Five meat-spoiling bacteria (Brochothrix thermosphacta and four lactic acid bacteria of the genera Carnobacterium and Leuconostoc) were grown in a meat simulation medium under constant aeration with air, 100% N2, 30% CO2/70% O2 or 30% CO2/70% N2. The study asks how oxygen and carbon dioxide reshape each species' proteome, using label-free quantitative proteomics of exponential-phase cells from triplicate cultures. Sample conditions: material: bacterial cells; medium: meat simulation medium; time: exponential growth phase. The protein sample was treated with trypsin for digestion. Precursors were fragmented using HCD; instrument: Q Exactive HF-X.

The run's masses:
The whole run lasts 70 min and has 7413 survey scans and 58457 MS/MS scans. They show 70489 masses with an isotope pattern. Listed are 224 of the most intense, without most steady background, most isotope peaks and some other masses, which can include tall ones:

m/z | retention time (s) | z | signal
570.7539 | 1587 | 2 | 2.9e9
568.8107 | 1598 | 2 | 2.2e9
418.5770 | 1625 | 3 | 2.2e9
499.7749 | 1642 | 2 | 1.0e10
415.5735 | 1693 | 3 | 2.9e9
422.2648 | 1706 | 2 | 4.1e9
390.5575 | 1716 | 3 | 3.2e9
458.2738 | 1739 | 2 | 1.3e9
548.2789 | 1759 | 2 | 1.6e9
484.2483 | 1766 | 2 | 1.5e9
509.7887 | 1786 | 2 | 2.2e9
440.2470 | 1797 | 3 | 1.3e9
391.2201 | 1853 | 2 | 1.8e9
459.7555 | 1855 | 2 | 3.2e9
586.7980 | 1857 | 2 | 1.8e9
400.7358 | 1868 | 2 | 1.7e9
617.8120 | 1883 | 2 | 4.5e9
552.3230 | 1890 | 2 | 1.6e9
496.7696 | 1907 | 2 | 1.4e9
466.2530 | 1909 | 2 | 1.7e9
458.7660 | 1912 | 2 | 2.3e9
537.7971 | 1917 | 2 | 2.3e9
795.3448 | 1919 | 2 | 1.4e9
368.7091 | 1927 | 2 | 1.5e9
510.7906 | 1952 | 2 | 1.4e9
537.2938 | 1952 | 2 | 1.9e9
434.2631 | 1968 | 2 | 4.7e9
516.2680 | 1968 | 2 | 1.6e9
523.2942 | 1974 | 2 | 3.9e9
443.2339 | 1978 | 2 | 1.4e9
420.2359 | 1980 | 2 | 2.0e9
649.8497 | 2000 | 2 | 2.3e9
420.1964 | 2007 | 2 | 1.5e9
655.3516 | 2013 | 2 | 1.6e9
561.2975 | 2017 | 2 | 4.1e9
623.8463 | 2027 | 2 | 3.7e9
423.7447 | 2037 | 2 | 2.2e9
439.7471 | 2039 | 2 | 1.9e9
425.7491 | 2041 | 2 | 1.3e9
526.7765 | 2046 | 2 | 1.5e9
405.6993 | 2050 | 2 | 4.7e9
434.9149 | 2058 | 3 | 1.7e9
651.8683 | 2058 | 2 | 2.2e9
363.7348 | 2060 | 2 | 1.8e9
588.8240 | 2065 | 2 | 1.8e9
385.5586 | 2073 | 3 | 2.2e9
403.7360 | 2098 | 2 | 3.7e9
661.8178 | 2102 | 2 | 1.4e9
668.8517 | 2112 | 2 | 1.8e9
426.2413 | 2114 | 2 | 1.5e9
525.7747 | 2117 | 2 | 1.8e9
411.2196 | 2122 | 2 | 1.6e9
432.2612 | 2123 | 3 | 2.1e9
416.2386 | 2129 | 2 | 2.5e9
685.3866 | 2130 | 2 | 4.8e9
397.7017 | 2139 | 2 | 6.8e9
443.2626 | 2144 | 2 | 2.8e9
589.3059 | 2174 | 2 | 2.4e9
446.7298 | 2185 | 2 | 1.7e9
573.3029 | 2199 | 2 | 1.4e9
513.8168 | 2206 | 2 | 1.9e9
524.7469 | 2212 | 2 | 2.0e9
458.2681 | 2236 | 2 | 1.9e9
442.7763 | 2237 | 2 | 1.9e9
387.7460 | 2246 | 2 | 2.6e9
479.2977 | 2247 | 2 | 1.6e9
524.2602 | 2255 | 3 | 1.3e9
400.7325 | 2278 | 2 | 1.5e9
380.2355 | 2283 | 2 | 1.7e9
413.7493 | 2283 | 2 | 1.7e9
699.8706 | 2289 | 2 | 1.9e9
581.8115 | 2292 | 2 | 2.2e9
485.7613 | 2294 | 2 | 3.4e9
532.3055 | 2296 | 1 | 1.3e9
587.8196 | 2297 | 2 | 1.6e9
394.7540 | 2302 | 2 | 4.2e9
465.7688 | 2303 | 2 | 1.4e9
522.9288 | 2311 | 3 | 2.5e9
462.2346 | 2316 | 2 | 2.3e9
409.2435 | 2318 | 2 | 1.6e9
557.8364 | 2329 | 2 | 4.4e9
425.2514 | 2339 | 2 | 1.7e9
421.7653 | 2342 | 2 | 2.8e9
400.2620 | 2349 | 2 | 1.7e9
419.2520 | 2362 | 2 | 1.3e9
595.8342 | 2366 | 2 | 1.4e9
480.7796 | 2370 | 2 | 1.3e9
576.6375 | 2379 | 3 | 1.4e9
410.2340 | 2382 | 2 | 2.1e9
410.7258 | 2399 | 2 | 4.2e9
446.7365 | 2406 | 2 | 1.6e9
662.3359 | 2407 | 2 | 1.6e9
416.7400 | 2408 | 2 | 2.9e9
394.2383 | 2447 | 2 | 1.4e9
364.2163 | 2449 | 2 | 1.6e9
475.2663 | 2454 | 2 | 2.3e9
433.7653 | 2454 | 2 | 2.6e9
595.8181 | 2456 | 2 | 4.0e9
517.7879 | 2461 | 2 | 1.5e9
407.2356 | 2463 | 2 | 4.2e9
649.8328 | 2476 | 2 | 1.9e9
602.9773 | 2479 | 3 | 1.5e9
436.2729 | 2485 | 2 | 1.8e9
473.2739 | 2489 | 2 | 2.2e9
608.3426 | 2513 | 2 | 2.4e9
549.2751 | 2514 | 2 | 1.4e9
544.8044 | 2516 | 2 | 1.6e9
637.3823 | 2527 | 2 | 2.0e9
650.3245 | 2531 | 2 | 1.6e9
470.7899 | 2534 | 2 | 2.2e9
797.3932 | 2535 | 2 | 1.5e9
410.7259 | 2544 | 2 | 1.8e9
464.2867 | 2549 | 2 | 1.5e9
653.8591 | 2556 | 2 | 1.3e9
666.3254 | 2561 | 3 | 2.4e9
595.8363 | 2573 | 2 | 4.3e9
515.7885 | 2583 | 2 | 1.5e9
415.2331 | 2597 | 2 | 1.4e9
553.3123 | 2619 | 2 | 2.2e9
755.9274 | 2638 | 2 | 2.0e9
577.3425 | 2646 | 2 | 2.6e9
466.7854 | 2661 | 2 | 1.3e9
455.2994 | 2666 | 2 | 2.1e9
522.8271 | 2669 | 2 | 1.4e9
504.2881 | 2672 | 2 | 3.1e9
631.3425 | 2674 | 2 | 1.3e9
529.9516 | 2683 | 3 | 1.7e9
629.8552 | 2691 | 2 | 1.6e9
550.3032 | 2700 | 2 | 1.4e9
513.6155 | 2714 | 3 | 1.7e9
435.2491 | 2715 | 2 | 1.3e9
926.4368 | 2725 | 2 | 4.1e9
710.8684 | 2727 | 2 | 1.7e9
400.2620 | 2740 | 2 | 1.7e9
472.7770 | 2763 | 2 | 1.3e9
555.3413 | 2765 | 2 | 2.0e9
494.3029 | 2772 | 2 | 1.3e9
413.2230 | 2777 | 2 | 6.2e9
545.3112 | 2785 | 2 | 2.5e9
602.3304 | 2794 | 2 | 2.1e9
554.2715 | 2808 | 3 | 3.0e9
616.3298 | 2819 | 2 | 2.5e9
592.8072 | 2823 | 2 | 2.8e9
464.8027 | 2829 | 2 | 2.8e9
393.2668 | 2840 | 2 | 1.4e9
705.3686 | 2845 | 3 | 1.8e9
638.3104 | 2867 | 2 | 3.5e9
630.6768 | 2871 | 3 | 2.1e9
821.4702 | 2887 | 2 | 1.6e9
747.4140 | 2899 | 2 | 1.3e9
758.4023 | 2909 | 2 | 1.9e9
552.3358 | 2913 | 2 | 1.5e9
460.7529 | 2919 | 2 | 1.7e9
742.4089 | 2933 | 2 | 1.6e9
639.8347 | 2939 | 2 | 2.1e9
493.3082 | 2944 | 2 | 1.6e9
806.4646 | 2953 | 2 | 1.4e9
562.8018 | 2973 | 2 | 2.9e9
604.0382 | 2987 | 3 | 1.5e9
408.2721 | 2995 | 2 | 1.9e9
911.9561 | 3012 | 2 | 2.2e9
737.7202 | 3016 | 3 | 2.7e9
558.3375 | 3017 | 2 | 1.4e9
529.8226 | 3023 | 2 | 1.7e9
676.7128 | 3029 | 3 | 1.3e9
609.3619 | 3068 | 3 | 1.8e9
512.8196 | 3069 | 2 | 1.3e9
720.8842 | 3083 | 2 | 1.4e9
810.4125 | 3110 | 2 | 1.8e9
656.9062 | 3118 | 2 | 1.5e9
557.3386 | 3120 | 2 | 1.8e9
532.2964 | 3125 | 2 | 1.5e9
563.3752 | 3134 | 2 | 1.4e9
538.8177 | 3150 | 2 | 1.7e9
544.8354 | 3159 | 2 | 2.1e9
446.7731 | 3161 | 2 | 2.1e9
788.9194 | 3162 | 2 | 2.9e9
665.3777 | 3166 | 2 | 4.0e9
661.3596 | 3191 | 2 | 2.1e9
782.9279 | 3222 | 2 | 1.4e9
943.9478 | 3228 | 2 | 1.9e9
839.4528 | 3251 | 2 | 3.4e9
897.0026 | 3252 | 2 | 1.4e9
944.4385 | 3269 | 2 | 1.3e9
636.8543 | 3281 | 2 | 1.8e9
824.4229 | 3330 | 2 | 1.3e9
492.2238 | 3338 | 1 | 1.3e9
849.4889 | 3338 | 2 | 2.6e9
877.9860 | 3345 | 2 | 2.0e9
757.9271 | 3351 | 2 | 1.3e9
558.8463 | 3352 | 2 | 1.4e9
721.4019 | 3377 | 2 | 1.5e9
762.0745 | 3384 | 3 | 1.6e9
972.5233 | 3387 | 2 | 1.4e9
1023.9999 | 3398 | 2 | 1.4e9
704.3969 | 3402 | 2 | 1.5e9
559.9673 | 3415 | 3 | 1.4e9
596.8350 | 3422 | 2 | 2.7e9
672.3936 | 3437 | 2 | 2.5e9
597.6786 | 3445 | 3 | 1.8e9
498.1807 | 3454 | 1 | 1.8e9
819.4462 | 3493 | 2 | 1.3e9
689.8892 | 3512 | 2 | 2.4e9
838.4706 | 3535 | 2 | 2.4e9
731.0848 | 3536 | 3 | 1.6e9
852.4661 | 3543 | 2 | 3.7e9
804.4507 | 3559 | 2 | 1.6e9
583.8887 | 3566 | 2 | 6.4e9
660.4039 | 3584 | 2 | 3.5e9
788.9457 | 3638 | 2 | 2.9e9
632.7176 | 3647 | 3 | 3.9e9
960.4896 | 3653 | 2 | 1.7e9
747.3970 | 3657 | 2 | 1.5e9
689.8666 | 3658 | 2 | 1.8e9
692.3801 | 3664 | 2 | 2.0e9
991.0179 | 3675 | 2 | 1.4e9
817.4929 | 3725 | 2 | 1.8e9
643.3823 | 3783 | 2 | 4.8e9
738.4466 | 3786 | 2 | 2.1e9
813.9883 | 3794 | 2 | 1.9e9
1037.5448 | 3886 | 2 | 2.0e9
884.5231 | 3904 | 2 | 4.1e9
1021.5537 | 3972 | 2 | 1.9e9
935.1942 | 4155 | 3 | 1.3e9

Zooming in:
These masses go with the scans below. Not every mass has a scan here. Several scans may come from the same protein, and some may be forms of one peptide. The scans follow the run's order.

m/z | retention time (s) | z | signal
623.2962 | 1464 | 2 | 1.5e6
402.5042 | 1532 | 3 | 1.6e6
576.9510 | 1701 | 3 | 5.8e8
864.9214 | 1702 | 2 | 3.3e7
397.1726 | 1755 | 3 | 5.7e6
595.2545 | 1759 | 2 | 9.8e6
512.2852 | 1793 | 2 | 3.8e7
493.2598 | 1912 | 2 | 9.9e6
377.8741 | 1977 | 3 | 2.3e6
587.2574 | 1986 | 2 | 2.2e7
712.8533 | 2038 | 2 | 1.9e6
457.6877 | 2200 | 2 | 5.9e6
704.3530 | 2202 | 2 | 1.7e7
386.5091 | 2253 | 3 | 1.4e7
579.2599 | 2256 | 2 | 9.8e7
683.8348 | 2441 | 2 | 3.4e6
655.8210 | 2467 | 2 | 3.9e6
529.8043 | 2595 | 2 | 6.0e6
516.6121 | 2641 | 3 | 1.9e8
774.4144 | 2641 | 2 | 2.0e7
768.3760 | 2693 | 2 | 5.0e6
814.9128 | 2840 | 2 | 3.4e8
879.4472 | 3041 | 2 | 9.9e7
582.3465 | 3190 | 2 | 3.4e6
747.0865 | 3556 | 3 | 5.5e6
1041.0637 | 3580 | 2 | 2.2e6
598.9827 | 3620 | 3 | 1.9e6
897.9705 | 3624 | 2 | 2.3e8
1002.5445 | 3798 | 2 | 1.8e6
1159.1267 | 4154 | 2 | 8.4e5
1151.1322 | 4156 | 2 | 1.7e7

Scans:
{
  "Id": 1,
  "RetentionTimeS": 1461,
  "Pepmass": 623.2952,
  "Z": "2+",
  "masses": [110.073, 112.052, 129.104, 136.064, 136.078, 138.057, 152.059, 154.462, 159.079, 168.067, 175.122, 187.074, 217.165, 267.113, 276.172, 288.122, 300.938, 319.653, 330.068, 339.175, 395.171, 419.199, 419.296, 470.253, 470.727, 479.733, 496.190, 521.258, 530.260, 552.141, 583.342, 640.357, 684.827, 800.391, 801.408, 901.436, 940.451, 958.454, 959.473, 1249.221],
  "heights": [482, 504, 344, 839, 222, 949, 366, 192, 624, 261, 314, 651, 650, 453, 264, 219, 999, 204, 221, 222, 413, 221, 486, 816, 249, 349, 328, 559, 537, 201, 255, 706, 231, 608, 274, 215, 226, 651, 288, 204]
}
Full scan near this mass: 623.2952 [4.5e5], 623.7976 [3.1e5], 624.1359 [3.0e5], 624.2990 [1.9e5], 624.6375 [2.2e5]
Call: DATGTC(cam)GIGHTR [almost certain]
What each peak is: y1+ at 175.12, y2+ at 276.17, y4+ at 470.25, y5+ at 583.34, y6+ at 640.36, y7+ at 800.39, y8+ at 901.44, y9+ at 958.45, y9++ at 479.73, y10++ at 530.26, b2+ at 187.07, b3+ at 288.12, y9-H2O+ at 940.45, y9-H2O++ at 470.73, y10-H2O++ at 521.26, a2+ at 159.08, imm H at 110.07

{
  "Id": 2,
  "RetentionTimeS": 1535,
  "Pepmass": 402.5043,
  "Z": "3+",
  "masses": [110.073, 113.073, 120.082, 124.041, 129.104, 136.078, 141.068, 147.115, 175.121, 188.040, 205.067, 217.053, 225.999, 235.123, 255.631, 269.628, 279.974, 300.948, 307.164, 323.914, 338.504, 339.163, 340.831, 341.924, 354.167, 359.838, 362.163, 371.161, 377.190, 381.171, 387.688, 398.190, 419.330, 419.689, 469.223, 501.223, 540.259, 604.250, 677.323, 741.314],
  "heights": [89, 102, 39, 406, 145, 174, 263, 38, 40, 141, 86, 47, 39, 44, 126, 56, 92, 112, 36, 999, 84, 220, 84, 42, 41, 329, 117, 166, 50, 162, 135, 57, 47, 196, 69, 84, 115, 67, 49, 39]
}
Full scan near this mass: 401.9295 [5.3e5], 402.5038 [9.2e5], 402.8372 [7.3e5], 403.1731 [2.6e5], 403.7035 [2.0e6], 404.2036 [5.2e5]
Call: GM(ox)YPHYMM(diox)K [about even]; GM(ox)YPHYM(diox)MK [about even]
The fragments leave the site open.
What each peak is (best match): y1+ at 147.12, y4+ at 604.25, y5+ at 741.31, y5++ at 371.16, y6++ at 419.69, y7++ at 501.22, b2+ at 205.07, y1-H2O+ at 129.10, b2-CH4SO+ at 141.07, precursor-CH4SO+++ at 381.17, imm H at 110.07, imm Y at 136.08

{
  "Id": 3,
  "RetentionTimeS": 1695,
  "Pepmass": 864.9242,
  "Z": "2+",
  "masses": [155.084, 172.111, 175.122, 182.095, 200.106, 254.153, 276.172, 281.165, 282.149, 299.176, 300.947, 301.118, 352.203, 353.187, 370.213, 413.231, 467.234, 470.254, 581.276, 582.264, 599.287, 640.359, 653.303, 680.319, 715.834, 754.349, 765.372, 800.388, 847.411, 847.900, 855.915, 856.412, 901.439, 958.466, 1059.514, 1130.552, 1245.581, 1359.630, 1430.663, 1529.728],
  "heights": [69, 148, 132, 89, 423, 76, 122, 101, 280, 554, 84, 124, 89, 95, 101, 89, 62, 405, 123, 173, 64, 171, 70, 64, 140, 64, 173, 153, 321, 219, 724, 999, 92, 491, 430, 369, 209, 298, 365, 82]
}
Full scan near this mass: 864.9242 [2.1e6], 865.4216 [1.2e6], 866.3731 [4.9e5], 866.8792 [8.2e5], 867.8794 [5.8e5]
Against scan 1, the neutral mass is about 483.26 Da heavier. The peaks in common include that scan's y1+, y2+, y4+, y6+, y7+, y8+ and y9+.
Call: QAVANDATGTC(cam)GIGHTR [almost certain]
What each peak is: y1+ at 175.12, y2+ at 276.17, y3+ at 413.23, y4+ at 470.25, y6+ at 640.36, y7+ at 800.39, y8+ at 901.44, y9+ at 958.47, y10+ at 1059.51, y11+ at 1130.55, y12+ at 1245.58, y13+ at 1359.63, y13++ at 680.32, y14+ at 1430.66, y14++ at 715.83, y15+ at 1529.73, y15++ at 765.37, b2+ at 200.11, b3+ at 299.18, b4+ at 370.21, b6+ at 599.29, b2-H2O+ at 182.10, b3-H2O+ at 281.17, b3-NH3+ at 282.15, b4-H2O+ at 352.20, b4-NH3+ at 353.19, b5-NH3+ at 467.23, b6-H2O+ at 581.28, b6-NH3+ at 582.26, b7-NH3+ at 653.30, b8-NH3+ at 754.35, a2+ at 172.11, precursor-H2O++ at 855.92, precursor-NH3++ at 856.41, internal-AND at 301.12

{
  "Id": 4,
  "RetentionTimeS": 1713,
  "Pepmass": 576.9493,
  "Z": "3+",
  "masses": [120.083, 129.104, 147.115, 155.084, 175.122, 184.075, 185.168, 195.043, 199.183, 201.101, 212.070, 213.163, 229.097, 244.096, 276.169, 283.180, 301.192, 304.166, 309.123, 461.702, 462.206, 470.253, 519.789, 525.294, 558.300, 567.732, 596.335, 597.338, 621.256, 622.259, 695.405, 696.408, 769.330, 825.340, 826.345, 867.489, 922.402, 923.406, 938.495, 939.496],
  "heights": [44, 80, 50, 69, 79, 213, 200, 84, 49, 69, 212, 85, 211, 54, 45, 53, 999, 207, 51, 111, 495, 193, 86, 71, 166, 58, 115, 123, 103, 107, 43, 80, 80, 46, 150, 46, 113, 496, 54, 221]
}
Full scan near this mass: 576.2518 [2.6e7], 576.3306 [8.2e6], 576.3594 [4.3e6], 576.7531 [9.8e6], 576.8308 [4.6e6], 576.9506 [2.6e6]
Same neutral mass as scan 3, in a different charge state and at about the same time. Recurring here: scan 3's y1+, y2+ and y4+.
Call: QAVANDATGTC(cam)GIGHTR [about even]
What each peak is: y1+ at 175.12, y2+ at 276.17, y4+ at 470.25, b16-NH3++ at 769.33

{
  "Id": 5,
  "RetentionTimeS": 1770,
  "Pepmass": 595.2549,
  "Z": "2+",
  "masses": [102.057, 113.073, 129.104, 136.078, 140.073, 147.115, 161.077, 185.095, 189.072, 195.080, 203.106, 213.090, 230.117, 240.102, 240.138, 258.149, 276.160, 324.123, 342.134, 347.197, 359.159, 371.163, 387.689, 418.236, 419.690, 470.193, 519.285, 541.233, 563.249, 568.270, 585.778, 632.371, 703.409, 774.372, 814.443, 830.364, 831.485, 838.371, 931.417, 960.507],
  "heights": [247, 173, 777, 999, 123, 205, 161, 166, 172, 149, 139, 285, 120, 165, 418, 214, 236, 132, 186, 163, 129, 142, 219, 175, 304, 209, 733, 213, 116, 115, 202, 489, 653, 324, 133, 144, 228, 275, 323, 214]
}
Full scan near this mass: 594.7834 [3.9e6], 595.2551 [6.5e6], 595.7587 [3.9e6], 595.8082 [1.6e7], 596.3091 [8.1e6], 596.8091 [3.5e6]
Call: GMYPHYM(ox)M(ox)K [almost certain]
What each peak is: y1+ at 147.12, y5++ at 371.16, y6+ at 838.37, y6++ at 419.69, b2+ at 189.07, y1-H2O+ at 129.10, y6-CH4SO+ at 774.37, y6-CH4SO++ at 387.69, a2+ at 161.08, imm Y at 136.08

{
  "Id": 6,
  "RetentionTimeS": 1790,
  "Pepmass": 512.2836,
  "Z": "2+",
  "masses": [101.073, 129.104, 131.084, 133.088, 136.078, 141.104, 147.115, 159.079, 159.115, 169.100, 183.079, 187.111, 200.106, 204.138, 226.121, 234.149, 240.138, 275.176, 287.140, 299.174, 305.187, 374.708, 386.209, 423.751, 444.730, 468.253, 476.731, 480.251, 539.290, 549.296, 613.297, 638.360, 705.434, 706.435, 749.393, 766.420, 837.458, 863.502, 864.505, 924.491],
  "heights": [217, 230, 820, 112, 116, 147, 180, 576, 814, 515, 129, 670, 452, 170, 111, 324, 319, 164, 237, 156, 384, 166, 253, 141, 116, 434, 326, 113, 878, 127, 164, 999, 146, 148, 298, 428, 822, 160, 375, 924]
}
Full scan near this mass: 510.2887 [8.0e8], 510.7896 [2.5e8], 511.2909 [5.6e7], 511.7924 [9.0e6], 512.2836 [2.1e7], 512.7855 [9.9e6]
Call: VSAQVAYASK [almost certain]
What each peak is: y1+ at 147.12, y2+ at 234.15, y3+ at 305.19, y4+ at 468.25, y5+ at 539.29, y6+ at 638.36, y7+ at 766.42, y8+ at 837.46, y9+ at 924.49, b2+ at 187.11, b4+ at 386.21, y1-H2O+ at 129.10, y7-NH3+ at 749.39, y7-H2O++ at 374.71, b2-H2O+ at 169.10, b3-H2O+ at 240.14, a2+ at 159.12, internal-SA-CO at 131.08, internal-SA at 159.08, internal-AQ at 200.11, internal-SAQ at 287.14, internal-AQV at 299.17, imm Q at 101.07, imm Y at 136.08

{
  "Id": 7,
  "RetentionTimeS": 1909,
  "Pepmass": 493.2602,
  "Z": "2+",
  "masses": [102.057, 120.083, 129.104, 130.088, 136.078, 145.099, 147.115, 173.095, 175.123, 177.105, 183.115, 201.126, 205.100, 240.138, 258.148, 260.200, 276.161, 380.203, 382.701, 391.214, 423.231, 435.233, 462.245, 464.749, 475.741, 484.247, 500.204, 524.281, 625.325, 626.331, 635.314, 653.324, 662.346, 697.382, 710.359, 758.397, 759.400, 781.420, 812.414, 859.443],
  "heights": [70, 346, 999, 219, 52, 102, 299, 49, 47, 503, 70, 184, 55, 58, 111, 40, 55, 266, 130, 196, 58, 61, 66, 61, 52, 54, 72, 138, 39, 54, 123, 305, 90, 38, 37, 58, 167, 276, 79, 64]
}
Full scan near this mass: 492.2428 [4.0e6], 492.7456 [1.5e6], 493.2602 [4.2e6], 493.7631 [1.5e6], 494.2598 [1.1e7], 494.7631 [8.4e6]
Call: GFKETFEK [almost certain]
What each peak is: y1+ at 147.12, y2+ at 276.16, y3+ at 423.23, y4+ at 524.28, y5+ at 653.32, y6+ at 781.42, y6++ at 391.21, y7++ at 464.75, b2+ at 205.10, b4+ at 462.25, b6+ at 710.36, y1-H2O+ at 129.10, y1-NH3+ at 130.09, y2-H2O+ at 258.15, y5-H2O+ at 635.31, y6-NH3++ at 382.70, a2+ at 177.11, imm E at 102.06, imm F at 120.08

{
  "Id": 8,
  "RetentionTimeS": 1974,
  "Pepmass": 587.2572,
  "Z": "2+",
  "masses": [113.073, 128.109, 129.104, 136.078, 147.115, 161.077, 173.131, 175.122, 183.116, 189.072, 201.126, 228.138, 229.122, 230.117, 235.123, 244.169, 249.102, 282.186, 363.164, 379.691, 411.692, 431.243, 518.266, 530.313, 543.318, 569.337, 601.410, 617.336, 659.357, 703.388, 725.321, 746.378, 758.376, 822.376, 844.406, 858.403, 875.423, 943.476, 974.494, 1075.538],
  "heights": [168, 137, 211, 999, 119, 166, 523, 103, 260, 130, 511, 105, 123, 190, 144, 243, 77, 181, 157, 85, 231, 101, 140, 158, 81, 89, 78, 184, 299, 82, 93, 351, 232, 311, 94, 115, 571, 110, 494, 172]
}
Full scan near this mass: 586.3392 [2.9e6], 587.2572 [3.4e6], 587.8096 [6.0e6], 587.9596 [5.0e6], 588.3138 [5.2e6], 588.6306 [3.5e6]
Against scan 5, this peptide measures about 16.00 Da lighter. The peaks in common include scan 5's b2+ and y1+. Moved by the same mass, divided by the ion's charge: that scan's y5++ to 363.16, y6+ to 822.38, y6++ to 411.69.
Call: GMYPHYM(ox)MK [about even]; GMYPHYMM(ox)K [about even]
The fragments leave the site open.
What each peak is (best match): y1+ at 147.12, y5+ at 725.32, y5++ at 363.16, y6+ at 822.38, y6++ at 411.69, b2+ at 189.07, y1-H2O+ at 129.10, y6-CH4SO+ at 758.38, y6-CH4SO++ at 379.69, a2+ at 161.08, imm Y at 136.08

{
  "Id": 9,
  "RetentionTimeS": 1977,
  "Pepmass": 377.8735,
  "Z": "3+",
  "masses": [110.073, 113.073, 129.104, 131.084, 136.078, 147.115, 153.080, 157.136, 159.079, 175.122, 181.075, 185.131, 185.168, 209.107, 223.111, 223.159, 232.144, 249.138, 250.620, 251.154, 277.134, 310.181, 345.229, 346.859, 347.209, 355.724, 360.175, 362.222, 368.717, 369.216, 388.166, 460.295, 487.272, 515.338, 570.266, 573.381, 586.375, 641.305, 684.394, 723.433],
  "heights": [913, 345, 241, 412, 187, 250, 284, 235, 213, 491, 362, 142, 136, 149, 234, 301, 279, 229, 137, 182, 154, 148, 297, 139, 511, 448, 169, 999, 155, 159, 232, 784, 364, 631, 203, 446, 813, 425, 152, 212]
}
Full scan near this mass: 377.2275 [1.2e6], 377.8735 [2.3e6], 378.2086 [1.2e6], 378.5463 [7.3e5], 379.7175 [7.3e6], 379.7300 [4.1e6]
Call: GTSYHAGLIGR [almost certain]
What each peak is: y1+ at 175.12, y2+ at 232.14, y3+ at 345.23, y5+ at 515.34, y6+ at 586.38, y7+ at 723.43, y7++ at 362.22, y9++ at 487.27, b2+ at 159.08, a2+ at 131.08, internal-HA at 209.11, internal-SYH at 388.17, imm H at 110.07, imm Y at 136.08

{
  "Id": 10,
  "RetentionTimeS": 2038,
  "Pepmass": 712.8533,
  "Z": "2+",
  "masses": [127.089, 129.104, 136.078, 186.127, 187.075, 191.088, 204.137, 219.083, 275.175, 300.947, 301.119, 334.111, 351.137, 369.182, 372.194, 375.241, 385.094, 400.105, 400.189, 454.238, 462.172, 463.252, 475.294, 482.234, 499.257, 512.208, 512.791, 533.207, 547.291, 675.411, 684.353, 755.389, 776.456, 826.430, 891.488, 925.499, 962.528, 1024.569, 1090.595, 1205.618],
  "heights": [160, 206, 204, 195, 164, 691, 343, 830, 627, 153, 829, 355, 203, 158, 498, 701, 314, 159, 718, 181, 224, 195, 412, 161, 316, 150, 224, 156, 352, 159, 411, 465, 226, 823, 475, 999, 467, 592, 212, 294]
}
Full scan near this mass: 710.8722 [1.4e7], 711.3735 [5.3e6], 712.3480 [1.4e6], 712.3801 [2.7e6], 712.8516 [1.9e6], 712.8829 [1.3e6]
Call: M(ox)ADQADTTVSIAGK with an M+1 precursor [almost certain]
What each peak is: y2+ at 204.14, y3+ at 275.18, y5+ at 475.29, y7+ at 675.41, y8+ at 776.46, y9+ at 891.49, y10+ at 962.53, y11+ at 1090.60, y12+ at 1205.62, b2+ at 219.08, b3+ at 334.11, b4+ at 462.17, b5+ at 533.21, y1-H2O+ at 129.10, y2-H2O+ at 186.13, a2+ at 191.09

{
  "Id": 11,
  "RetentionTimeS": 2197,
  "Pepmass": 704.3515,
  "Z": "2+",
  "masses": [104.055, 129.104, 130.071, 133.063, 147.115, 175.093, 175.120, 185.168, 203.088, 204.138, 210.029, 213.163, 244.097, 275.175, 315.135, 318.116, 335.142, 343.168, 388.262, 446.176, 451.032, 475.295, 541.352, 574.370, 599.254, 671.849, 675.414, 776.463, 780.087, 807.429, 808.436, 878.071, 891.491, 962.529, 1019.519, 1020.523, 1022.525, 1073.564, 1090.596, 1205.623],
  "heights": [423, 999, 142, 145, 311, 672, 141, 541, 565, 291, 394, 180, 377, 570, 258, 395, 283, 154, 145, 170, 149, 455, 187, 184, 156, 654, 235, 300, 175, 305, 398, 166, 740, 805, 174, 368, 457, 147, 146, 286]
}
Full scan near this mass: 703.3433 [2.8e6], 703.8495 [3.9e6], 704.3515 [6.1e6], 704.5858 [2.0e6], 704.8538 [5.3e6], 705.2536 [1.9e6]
Call: MADQADTTVSIAGK [almost certain]
What each peak is: y1+ at 147.12, y2+ at 204.14, y3+ at 275.18, y4+ at 388.26, y5+ at 475.30, y6+ at 574.37, y7+ at 675.41, y8+ at 776.46, y9+ at 891.49, y10+ at 962.53, y11+ at 1090.60, y12+ at 1205.62, b2+ at 203.09, b3+ at 318.12, b4+ at 446.18, y1-H2O+ at 129.10, y11-NH3+ at 1073.56, a2+ at 175.09, internal-DQ at 244.10, internal-ADQ at 315.14, imm M at 104.06

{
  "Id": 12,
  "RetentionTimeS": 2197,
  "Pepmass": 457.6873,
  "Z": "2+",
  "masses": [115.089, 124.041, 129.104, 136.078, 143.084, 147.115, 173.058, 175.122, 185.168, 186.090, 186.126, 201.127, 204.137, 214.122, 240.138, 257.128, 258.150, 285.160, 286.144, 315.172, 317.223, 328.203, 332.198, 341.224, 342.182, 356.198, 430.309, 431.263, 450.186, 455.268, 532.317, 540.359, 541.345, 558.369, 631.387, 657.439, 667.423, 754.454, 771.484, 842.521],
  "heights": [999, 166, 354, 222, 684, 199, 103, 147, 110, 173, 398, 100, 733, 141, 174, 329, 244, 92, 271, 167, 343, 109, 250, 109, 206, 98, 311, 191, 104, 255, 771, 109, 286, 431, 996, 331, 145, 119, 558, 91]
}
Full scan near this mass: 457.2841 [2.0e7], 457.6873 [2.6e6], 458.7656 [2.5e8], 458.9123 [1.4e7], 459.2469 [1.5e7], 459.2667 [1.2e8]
Call: unidentified

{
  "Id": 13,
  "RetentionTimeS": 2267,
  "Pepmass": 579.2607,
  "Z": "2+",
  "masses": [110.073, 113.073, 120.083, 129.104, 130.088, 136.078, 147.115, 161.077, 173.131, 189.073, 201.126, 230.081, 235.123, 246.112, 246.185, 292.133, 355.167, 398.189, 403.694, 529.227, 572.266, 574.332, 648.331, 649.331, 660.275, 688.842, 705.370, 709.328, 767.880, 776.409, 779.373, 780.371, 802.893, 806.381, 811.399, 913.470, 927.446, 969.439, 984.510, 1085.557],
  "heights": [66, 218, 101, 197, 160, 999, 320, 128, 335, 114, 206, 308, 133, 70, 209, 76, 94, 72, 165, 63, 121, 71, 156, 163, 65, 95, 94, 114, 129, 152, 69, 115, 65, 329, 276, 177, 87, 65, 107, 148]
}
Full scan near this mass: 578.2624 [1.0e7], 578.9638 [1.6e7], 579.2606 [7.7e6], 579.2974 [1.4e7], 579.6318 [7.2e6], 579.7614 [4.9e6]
Relative to scan 5, the neutral mass is about 31.99 Da lighter. The peaks in common include scan 5's b2+ and y1+. Shifted by that mass, divided by the ion's charge: scan 5's y5++ to 355.17, y6+ to 806.38, y6++ to 403.69.
Call: GMYPHYMMK [almost certain]
What each peak is: y1+ at 147.12, y4+ at 572.27, y5+ at 709.33, y5++ at 355.17, y6+ at 806.38, y6++ at 403.69, y7+ at 969.44, b2+ at 189.07, y1-H2O+ at 129.10, y1-NH3+ at 130.09, a2+ at 161.08, internal-PH at 235.12, internal-YPH at 398.19, internal-MYPH at 529.23, internal-PHYMM at 660.28, imm H at 110.07, imm Y at 136.08

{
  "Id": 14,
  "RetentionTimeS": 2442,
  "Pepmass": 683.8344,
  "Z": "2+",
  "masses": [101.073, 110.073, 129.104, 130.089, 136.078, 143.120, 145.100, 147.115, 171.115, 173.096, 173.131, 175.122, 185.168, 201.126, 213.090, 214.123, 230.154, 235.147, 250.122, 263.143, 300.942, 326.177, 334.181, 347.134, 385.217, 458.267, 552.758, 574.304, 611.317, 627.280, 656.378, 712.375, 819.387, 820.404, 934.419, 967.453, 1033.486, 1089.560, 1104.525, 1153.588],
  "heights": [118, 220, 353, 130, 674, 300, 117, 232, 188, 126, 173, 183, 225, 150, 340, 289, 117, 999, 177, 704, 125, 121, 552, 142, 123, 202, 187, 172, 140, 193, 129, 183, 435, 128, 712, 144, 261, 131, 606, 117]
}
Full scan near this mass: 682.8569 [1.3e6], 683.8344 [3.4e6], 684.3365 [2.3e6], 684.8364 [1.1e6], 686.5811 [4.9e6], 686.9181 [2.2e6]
Call: YVAVDGGMGDNIR [almost certain]
What each peak is: y1+ at 175.12, y5+ at 574.30, y8+ at 819.39, y9+ at 934.42, y10+ at 1033.49, y11+ at 1104.53, b2+ at 263.14, b3+ at 334.18, a2+ at 235.15, internal-VA-CO at 143.12, internal-VA at 171.12, imm Y at 136.08

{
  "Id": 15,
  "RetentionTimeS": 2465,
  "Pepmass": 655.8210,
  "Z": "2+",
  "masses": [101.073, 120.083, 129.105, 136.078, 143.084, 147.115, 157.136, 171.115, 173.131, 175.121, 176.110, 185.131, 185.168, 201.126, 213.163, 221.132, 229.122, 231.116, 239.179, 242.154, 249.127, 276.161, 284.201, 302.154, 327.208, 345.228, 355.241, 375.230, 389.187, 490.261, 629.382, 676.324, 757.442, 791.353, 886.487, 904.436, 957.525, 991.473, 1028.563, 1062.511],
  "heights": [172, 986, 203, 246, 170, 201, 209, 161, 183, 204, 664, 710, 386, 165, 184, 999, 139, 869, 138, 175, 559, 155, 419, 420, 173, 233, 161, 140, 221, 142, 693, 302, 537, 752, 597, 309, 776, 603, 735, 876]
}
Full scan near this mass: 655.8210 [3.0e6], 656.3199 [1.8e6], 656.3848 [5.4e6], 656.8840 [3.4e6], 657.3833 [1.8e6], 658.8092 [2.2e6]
Call: FTASIDADDVEK [almost certain]
What each peak is: y1+ at 147.12, y2+ at 276.16, y3+ at 375.23, y4+ at 490.26, y6+ at 676.32, y7+ at 791.35, y8+ at 904.44, y9+ at 991.47, y10+ at 1062.51, b2+ at 249.13, y1-H2O+ at 129.11, b2-H2O+ at 231.12, b3-H2O+ at 302.15, b4-H2O+ at 389.19, a2+ at 221.13, internal-SI-CO at 173.13, internal-SI at 201.13, internal-ID at 229.12, imm F at 120.08

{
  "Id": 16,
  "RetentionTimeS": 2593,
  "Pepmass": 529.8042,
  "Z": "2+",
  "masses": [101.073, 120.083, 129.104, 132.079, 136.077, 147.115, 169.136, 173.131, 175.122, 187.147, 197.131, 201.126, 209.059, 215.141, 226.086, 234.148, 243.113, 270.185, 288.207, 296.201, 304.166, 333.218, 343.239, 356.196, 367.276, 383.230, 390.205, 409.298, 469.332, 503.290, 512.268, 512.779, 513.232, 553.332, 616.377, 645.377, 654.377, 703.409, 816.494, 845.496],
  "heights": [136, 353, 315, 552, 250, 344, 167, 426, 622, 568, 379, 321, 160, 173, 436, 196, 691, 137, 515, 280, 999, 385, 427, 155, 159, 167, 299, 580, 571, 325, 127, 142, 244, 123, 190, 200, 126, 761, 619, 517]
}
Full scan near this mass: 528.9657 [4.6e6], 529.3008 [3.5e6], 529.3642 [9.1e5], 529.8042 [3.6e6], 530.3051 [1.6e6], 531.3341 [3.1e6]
Call: NQLSLLNEK [almost certain]
What each peak is: y1+ at 147.12, y3+ at 390.21, y4+ at 503.29, y5+ at 616.38, y6+ at 703.41, y7+ at 816.49, b2+ at 243.11, b3+ at 356.20, y1-H2O+ at 129.10, b2-NH3+ at 226.09, imm Q at 101.07

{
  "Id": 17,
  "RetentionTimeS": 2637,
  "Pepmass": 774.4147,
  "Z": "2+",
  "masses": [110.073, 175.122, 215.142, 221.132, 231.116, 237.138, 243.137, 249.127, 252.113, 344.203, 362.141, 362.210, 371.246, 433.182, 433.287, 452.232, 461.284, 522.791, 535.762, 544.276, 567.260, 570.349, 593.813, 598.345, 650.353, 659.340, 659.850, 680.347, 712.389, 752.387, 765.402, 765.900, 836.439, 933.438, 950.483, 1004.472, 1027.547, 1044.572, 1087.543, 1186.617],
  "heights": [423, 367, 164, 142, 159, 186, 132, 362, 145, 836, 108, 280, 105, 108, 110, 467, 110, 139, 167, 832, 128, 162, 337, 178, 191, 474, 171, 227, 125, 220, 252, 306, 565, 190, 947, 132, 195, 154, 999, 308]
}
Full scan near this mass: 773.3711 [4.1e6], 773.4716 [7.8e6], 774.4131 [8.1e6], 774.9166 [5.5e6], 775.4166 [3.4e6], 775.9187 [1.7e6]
Call: FTIVHNGVIDNYR [almost certain]
What each peak is: y1+ at 175.12, y3+ at 452.23, y4+ at 567.26, y5+ at 680.35, y7+ at 836.44, y8+ at 950.48, y9+ at 1087.54, y9++ at 544.28, y10+ at 1186.62, y10++ at 593.81, y11++ at 650.35, b2+ at 249.13, b3+ at 362.21, b4+ at 461.28, b5+ at 598.35, b6+ at 712.39, y9-NH3++ at 535.76, b2-H2O+ at 231.12, b3-H2O+ at 344.20, b7-NH3+ at 752.39, a2+ at 221.13, a4+ at 433.29, a5+ at 570.35, precursor-H2O++ at 765.40, precursor-NH3++ at 765.90, internal-TI at 215.14, internal-VH at 237.14, internal-HN at 252.11, imm H at 110.07

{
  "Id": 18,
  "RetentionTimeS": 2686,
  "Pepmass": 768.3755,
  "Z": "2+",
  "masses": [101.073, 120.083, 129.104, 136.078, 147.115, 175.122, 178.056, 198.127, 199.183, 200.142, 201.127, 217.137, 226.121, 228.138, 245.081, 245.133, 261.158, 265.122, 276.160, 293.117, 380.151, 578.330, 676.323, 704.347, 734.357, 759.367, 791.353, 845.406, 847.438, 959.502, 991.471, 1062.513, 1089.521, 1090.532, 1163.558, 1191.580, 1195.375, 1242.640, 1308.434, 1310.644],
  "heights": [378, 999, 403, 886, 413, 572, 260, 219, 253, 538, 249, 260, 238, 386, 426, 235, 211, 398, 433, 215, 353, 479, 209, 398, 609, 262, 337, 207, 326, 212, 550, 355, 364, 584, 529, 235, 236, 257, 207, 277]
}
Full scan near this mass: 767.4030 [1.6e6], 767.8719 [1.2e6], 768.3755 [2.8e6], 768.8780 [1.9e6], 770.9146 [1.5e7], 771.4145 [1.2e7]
Relative to scan 15, the neutral mass is about 225.11 Da heavier. Recurring here: scan 15's y1+, y2+, y6+, y7+, y9+ and y10+.
Call: (cam)-APFTASIDADDVEK [highly likely]
What each peak is: y1+ at 147.12, y2+ at 276.16, y6+ at 676.32, y7+ at 791.35, y9+ at 991.47, y10+ at 1062.51, y11+ at 1163.56, y12+ at 1310.64, y13++ at 704.35, b2+ at 226.12, y1-H2O+ at 129.10, a1+ at 101.07, a2+ at 198.13, precursor-H2O++ at 759.37, imm F at 120.08

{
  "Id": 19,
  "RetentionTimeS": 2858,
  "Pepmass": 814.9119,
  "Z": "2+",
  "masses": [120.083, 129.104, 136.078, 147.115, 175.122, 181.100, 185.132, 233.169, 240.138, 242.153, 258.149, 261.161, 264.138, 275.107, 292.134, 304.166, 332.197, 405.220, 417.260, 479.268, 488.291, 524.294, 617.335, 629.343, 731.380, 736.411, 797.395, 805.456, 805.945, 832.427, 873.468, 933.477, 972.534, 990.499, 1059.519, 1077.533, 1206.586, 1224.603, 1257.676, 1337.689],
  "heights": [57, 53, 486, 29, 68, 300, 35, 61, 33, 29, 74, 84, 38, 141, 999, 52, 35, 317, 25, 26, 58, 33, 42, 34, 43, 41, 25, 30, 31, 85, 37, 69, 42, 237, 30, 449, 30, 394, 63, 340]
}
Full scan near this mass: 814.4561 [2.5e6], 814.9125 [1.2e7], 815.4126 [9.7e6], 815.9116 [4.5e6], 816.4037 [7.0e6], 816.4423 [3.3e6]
Call: YQLFSGTTNEAIER [almost certain]
What each peak is: y1+ at 175.12, y2+ at 304.17, y4+ at 488.29, y5+ at 617.34, y6+ at 731.38, y7+ at 832.43, y8+ at 933.48, y9+ at 990.50, y10+ at 1077.53, y11+ at 1224.60, y12+ at 1337.69, b2+ at 292.13, b3+ at 405.22, b7+ at 797.40, y10-H2O+ at 1059.52, y11-H2O+ at 1206.59, b2-NH3+ at 275.11, a2+ at 264.14, internal-AI at 185.13, internal-LF-CO at 233.17, internal-QL at 242.15, internal-LF at 261.16, imm F at 120.08, imm Y at 136.08

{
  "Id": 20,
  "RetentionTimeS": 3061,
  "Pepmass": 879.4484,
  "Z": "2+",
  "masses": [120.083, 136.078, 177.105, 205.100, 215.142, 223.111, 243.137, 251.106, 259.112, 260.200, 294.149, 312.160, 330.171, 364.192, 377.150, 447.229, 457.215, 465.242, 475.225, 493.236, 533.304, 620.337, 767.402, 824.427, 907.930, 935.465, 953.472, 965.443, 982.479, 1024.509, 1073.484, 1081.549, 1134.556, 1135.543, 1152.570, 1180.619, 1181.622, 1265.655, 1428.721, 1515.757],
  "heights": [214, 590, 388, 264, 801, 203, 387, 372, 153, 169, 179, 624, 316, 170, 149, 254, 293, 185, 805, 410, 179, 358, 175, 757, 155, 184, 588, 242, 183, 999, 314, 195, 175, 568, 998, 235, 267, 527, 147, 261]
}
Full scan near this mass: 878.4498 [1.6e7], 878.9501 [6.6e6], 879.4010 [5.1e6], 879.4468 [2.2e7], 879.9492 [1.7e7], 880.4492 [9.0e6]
Call: EISYIQAEGFSSGELK [almost certain]
What each peak is: y2+ at 260.20, y5+ at 533.30, y6+ at 620.34, y7+ at 767.40, y8+ at 824.43, y9+ at 953.47, y10+ at 1024.51, y11+ at 1152.57, y12+ at 1265.66, y13+ at 1428.72, y14+ at 1515.76, b2+ at 243.14, b3+ at 330.17, b4+ at 493.24, y9-H2O+ at 935.47, y11-H2O+ at 1134.56, y11-NH3+ at 1135.54, b3-H2O+ at 312.16, b4-H2O+ at 475.23, a2+ at 215.14, a4+ at 465.24, internal-GF-CO at 177.11, internal-GF at 205.10, internal-SY-CO at 223.11, internal-SY at 251.11, internal-ISY at 364.19, imm F at 120.08, imm Y at 136.08

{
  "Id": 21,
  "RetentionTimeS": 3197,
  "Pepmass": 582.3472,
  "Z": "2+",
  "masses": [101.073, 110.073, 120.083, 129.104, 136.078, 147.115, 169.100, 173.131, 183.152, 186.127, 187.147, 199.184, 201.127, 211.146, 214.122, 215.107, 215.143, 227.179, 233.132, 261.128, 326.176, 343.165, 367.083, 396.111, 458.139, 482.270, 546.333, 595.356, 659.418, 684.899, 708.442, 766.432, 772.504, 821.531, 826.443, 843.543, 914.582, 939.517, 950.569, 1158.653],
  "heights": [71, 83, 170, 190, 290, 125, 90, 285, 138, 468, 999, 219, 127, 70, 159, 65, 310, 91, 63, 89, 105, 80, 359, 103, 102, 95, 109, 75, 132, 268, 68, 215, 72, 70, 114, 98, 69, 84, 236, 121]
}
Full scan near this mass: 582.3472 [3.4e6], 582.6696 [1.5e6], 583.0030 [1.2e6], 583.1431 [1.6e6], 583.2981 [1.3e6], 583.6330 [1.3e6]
Call: NVELLITAYK [almost certain]
What each peak is: y1+ at 147.12, y4+ at 482.27, y5+ at 595.36, y6+ at 708.44, y7+ at 821.53, y8+ at 950.57, b2+ at 214.12, b3+ at 343.17, y1-H2O+ at 129.10, a2+ at 186.13, imm Y at 136.08
Probable second peptide in the scan: TIYPLDEAAIIEAAKK [z=3] - b2+ at 215.14, y5+ at 546.33, y6+ at 659.42, y7+ at 772.50, y8+ at 843.54, y9+ at 914.58, y11+ at 1158.65

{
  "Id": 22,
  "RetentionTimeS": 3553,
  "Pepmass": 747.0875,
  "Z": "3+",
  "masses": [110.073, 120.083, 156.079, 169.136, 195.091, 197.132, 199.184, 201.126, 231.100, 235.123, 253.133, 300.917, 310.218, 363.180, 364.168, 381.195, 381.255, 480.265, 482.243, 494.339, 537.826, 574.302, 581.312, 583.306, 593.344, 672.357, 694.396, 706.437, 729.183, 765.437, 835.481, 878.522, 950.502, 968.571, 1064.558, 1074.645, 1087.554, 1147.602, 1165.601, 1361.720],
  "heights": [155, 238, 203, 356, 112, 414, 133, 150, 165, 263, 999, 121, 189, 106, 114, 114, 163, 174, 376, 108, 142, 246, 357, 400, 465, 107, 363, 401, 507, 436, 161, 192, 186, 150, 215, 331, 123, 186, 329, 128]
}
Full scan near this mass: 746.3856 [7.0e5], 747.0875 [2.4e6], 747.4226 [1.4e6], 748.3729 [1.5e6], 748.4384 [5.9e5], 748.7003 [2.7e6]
Call: HGTIALIEDNTPVIALVTQPH [almost certain]
What each peak is: y1+ at 156.08, y2+ at 253.13, y3+ at 381.20, y4+ at 482.24, y5+ at 581.31, y6+ at 694.40, y7+ at 765.44, y8+ at 878.52, y10+ at 1074.65, y10++ at 537.83, b2+ at 195.09, b5+ at 480.27, b6+ at 593.34, b7+ at 706.44, b8+ at 835.48, b9+ at 950.50, b10+ at 1064.56, b11+ at 1165.60, b11++ at 583.31, b13+ at 1361.72, y2-H2O+ at 235.12, y3-H2O+ at 363.18, y3-NH3+ at 364.17, b11-H2O+ at 1147.60, b11-H2O++ at 574.30, b13-H2O++ at 672.36, internal-PV-CO at 169.14, internal-PV at 197.13, internal-VT at 201.13, internal-PVI at 310.22, internal-PVIA at 381.26, internal-PVIAL at 494.34, imm H at 110.07

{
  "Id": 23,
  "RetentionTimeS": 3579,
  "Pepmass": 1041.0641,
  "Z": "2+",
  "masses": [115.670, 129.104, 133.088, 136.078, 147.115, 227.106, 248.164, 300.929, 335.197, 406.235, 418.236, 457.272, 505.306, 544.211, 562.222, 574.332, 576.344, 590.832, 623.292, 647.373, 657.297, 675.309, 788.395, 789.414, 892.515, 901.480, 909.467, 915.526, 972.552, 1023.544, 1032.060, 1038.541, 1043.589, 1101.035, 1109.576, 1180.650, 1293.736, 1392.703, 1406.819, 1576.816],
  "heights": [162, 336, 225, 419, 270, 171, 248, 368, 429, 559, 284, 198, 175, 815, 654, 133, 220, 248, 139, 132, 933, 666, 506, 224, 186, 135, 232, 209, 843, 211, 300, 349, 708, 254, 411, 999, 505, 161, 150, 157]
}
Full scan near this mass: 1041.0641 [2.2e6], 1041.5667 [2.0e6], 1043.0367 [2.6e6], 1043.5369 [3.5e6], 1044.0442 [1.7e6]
Call: (pyro)-EADYTLLLHAGPEIAVASTK [more likely than not]
What each peak is: y1+ at 147.12, y2+ at 248.16, y3+ at 335.20, y4+ at 406.24, y5+ at 505.31, y6+ at 576.34, y9+ at 915.53, y10+ at 972.55, y11+ at 1043.59, y12+ at 1180.65, y12++ at 590.83, y13+ at 1293.74, y13++ at 647.37, y14+ at 1406.82, y17++ at 892.52, b5+ at 562.22, b6+ at 675.31, b7+ at 788.40, b8+ at 901.48, b9+ at 1038.54, b10+ at 1109.58, b13+ at 1392.70, b15+ at 1576.82, y1-H2O+ at 129.10, b5-H2O+ at 544.21, b6-H2O+ at 657.30, precursor-H2O++ at 1032.06, internal-PE at 227.11, imm Y at 136.08

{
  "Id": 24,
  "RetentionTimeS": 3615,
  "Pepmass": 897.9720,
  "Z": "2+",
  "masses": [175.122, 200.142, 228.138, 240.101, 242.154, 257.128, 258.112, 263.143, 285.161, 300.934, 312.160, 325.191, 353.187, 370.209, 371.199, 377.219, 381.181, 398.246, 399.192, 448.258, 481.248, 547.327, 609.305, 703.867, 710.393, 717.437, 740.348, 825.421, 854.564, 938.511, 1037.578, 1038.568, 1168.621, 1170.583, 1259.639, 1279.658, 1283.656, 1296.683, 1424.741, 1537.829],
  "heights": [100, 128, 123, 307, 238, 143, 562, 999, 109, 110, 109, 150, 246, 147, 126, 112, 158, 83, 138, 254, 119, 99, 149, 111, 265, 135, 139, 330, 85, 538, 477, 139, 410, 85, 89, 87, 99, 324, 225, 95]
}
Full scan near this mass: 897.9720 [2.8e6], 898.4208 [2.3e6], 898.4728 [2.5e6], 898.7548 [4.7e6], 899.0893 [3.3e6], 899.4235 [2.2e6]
Call: EQIQQMVLDYVATTR [almost certain]
What each peak is: y1+ at 175.12, y3+ at 377.22, y4+ at 448.26, y5+ at 547.33, y6+ at 710.39, y7+ at 825.42, y8+ at 938.51, y9+ at 1037.58, y10+ at 1168.62, y11+ at 1296.68, y12+ at 1424.74, y13+ at 1537.83, b2+ at 258.11, b3+ at 371.20, y11-NH3+ at 1279.66, y12-H2O++ at 703.87, b2-H2O+ at 240.10, b3-H2O+ at 353.19, b4-H2O+ at 481.25, b5-H2O+ at 609.31, b6-H2O+ at 740.35, internal-QI at 242.15, internal-QQ at 257.13, internal-YV at 263.14

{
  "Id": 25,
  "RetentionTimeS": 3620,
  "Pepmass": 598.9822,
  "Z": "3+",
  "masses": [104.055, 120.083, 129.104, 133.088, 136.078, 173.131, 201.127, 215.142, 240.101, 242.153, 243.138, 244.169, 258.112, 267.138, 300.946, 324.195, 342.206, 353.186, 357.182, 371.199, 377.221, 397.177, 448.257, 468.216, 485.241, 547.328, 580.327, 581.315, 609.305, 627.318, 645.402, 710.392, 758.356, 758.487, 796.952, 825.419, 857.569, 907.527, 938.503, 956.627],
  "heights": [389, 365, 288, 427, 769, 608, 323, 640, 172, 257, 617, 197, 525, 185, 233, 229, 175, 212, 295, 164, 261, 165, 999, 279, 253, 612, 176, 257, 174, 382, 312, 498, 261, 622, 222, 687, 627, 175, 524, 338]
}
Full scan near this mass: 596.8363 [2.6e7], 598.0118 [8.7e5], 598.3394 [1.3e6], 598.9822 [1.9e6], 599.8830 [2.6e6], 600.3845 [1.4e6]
Same neutral mass as scan 24, at another charge and at about the same time. Recurring here: scan 24's b2+, b3+, y3+, y4+, y5+, y6+, y7+ and y8+.
Call: EQIQQMVLDYVATTR [almost certain]
What each peak is: y3+ at 377.22, y4+ at 448.26, y5+ at 547.33, y6+ at 710.39, y7+ at 825.42, y8+ at 938.50, b2+ at 258.11, b3+ at 371.20, b5+ at 627.32, b6+ at 758.36, b2-H2O+ at 240.10, b3-H2O+ at 353.19, b5-H2O+ at 609.31, internal-QI at 242.15, imm M at 104.06, imm Y at 136.08
Probable second peptide in the scan: ELVVLNTLLGK [z=2] - b2+ at 243.14, b3+ at 342.21, y6+ at 645.40, y7+ at 758.49, y9+ at 956.63

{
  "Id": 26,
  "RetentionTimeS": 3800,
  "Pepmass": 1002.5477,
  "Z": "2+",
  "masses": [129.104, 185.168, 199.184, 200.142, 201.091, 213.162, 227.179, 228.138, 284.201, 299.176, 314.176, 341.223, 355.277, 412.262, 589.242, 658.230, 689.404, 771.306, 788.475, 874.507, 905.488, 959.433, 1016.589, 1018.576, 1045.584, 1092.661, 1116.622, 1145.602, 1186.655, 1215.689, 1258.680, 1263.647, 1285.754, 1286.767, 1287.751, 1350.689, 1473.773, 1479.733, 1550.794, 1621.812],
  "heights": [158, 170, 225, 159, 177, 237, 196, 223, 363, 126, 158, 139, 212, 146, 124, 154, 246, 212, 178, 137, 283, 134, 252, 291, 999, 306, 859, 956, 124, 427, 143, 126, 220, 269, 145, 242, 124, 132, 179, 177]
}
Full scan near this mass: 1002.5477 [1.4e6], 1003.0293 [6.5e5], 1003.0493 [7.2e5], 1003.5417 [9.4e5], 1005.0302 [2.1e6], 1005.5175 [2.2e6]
Call: LIGVAAESNMLASDAMAVIK [highly likely]
What each peak is: y9+ at 905.49, y10+ at 1018.58, y12+ at 1263.65, y13+ at 1350.69, y14+ at 1479.73, y15+ at 1550.79, y16+ at 1621.81, b2+ at 227.18, b3+ at 284.20, y1-H2O+ at 129.10, a2+ at 199.18, internal-GVA at 228.14, internal-GVAA at 299.18, internal-IGVA at 341.22

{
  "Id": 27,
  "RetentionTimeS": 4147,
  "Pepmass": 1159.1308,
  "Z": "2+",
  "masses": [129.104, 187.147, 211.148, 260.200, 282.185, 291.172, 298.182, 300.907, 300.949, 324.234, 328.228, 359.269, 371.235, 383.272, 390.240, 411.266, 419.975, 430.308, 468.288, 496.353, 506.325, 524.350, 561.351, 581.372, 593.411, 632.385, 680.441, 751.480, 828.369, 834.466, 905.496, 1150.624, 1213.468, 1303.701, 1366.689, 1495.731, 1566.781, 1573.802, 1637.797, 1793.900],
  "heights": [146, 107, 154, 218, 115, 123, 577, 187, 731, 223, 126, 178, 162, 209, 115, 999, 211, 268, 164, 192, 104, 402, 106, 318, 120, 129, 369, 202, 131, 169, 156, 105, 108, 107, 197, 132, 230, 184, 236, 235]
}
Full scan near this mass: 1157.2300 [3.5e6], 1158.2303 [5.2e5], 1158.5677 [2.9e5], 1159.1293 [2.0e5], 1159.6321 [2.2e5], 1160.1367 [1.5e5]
Call: SPLLIGVAAESNM(ox)LASDAMAVIK [almost certain]
What each peak is: y2+ at 260.20, y3+ at 359.27, y4+ at 430.31, y5+ at 561.35, y6+ at 632.39, y9+ at 905.50, y13+ at 1366.69, y14+ at 1495.73, y15+ at 1566.78, y16+ at 1637.80, y18+ at 1793.90, b3+ at 298.18, b4+ at 411.27, b5+ at 524.35, b6+ at 581.37, b7+ at 680.44, b8+ at 751.48, y1-H2O+ at 129.10, y16-CH4SO+ at 1573.80, a4+ at 383.27, a5+ at 496.35, internal-PL at 211.15, internal-PLL at 324.23, internal-PLLIGV at 593.41

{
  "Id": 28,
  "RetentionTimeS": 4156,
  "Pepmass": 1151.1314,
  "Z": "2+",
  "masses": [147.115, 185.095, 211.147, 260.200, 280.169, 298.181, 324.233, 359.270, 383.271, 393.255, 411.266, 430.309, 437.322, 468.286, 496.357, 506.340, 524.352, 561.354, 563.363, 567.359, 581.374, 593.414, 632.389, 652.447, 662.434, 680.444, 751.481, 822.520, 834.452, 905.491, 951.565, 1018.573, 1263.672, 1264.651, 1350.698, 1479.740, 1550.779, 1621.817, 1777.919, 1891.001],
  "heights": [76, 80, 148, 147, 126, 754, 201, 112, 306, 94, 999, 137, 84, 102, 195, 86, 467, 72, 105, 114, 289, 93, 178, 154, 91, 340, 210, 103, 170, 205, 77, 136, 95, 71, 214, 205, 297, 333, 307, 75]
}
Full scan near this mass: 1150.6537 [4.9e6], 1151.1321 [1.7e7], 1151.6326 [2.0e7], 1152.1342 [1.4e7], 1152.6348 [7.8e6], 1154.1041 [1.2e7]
Against scan 27, this peptide measures about 16.00 Da lighter. The peaks in common include scan 27's b7+, b8+, y2+, y3+, y4+, y5+, y6+ and y9+. Moved by the same mass: scan 27's y13+ to 1350.70, y14+ to 1479.74, y15+ to 1550.78, y16+ to 1621.82, y18+ to 1777.92.
Call: SPLLIGVAAESNMLASDAMAVIK [almost certain]
What each peak is: y1+ at 147.12, y2+ at 260.20, y3+ at 359.27, y4+ at 430.31, y5+ at 561.35, y6+ at 632.39, y8+ at 834.45, y9+ at 905.49, y10+ at 1018.57, y12+ at 1263.67, y13+ at 1350.70, y14+ at 1479.74, y15+ at 1550.78, y16+ at 1621.82, y18+ at 1777.92, y19+ at 1891.00, b2+ at 185.10, b3+ at 298.18, b4+ at 411.27, b5+ at 524.35, b6+ at 581.37, b7+ at 680.44, b8+ at 751.48, b9+ at 822.52, b10+ at 951.57, b3-H2O+ at 280.17, b4-H2O+ at 393.26, b5-H2O+ at 506.34, b6-H2O+ at 563.36, b7-H2O+ at 662.43, a4+ at 383.27, a5+ at 496.36, a7+ at 652.45, internal-PL at 211.15, internal-PLL at 324.23, internal-PLLI at 437.32, internal-PLLIGV at 593.41

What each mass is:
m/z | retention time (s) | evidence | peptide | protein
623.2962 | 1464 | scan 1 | DATGTC(cam)GIGHTR | glmS
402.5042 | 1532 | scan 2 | GM(ox)YPHYMM(diox)K (site uncertain) | glmS
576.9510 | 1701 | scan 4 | QAVANDATGTC(cam)GIGHTR (uncertain) | glmS, if the peptide is right
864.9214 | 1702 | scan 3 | QAVANDATGTC(cam)GIGHTR | glmS
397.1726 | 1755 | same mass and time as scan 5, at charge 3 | GMYPHYM(ox)M(ox)K | glmS
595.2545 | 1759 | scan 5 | GMYPHYM(ox)M(ox)K | glmS
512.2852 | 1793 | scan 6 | VSAQVAYASK | lysA
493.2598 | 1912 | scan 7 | GFKETFEK | lysA
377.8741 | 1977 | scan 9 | GTSYHAGLIGR | glmS
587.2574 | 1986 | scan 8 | GMYPHYM(ox)MK (site uncertain) | glmS
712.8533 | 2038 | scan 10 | M(ox)ADQADTTVSIAGK with an M+1 precursor | lysA
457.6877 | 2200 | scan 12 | no label | -
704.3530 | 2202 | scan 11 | MADQADTTVSIAGK | lysA
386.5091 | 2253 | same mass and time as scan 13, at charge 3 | GMYPHYMMK | glmS
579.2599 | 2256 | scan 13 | GMYPHYMMK | glmS
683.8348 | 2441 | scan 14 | YVAVDGGMGDNIR | lysA
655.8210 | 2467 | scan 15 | FTASIDADDVEK | glmS
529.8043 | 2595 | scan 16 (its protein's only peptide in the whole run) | NQLSLLNEK | nupC (rests on one peptide)
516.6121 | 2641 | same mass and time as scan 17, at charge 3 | FTIVHNGVIDNYR | glmS
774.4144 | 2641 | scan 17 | FTIVHNGVIDNYR | glmS
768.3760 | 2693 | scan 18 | (cam)-APFTASIDADDVEK | glmS
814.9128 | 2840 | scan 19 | YQLFSGTTNEAIER | glmS
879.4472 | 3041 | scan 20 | EISYIQAEGFSSGELK | glmS
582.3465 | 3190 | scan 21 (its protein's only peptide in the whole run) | NVELLITAYK | ArpU family transcriptional regulator (A0A1D2KDZ0) (rests on one peptide)
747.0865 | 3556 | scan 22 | HGTIALIEDNTPVIALVTQPH | glmS
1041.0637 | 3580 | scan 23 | (pyro)-EADYTLLLHAGPEIAVASTK (uncertain) | glmS, if the peptide is right
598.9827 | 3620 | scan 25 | EQIQQMVLDYVATTR | glmS
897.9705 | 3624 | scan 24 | EQIQQMVLDYVATTR | glmS
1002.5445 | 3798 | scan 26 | LIGVAAESNMLASDAMAVIK | glmS
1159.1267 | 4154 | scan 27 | SPLLIGVAAESNM(ox)LASDAMAVIK | glmS
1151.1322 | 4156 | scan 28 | SPLLIGVAAESNMLASDAMAVIK | glmS

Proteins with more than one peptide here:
- Scans 1, 2, 3, 5, 8, 9, 13, 15, 17, 18, 19, 20, 22, 24, 25, 26, 27 and 28: 13 peptides of Glutamine--fructose-6-phosphate aminotransferase [isomerizing] (glmS, A0A1D2L2N9). These scans cover residues 56-72, 94-106, 176-198, 219-255, 300-310, 448-462 and 485-521 of its 601 residues. Scans 4 and 23 may belong here too.
- Scans 6, 7, 10, 11 and 14: 4 peptides of Diaminopimelate decarboxylase (lysA, A0A1D2KJ48). These scans cover residues 47-54, 57-66, 318-330 and 346-359 of its 436 residues.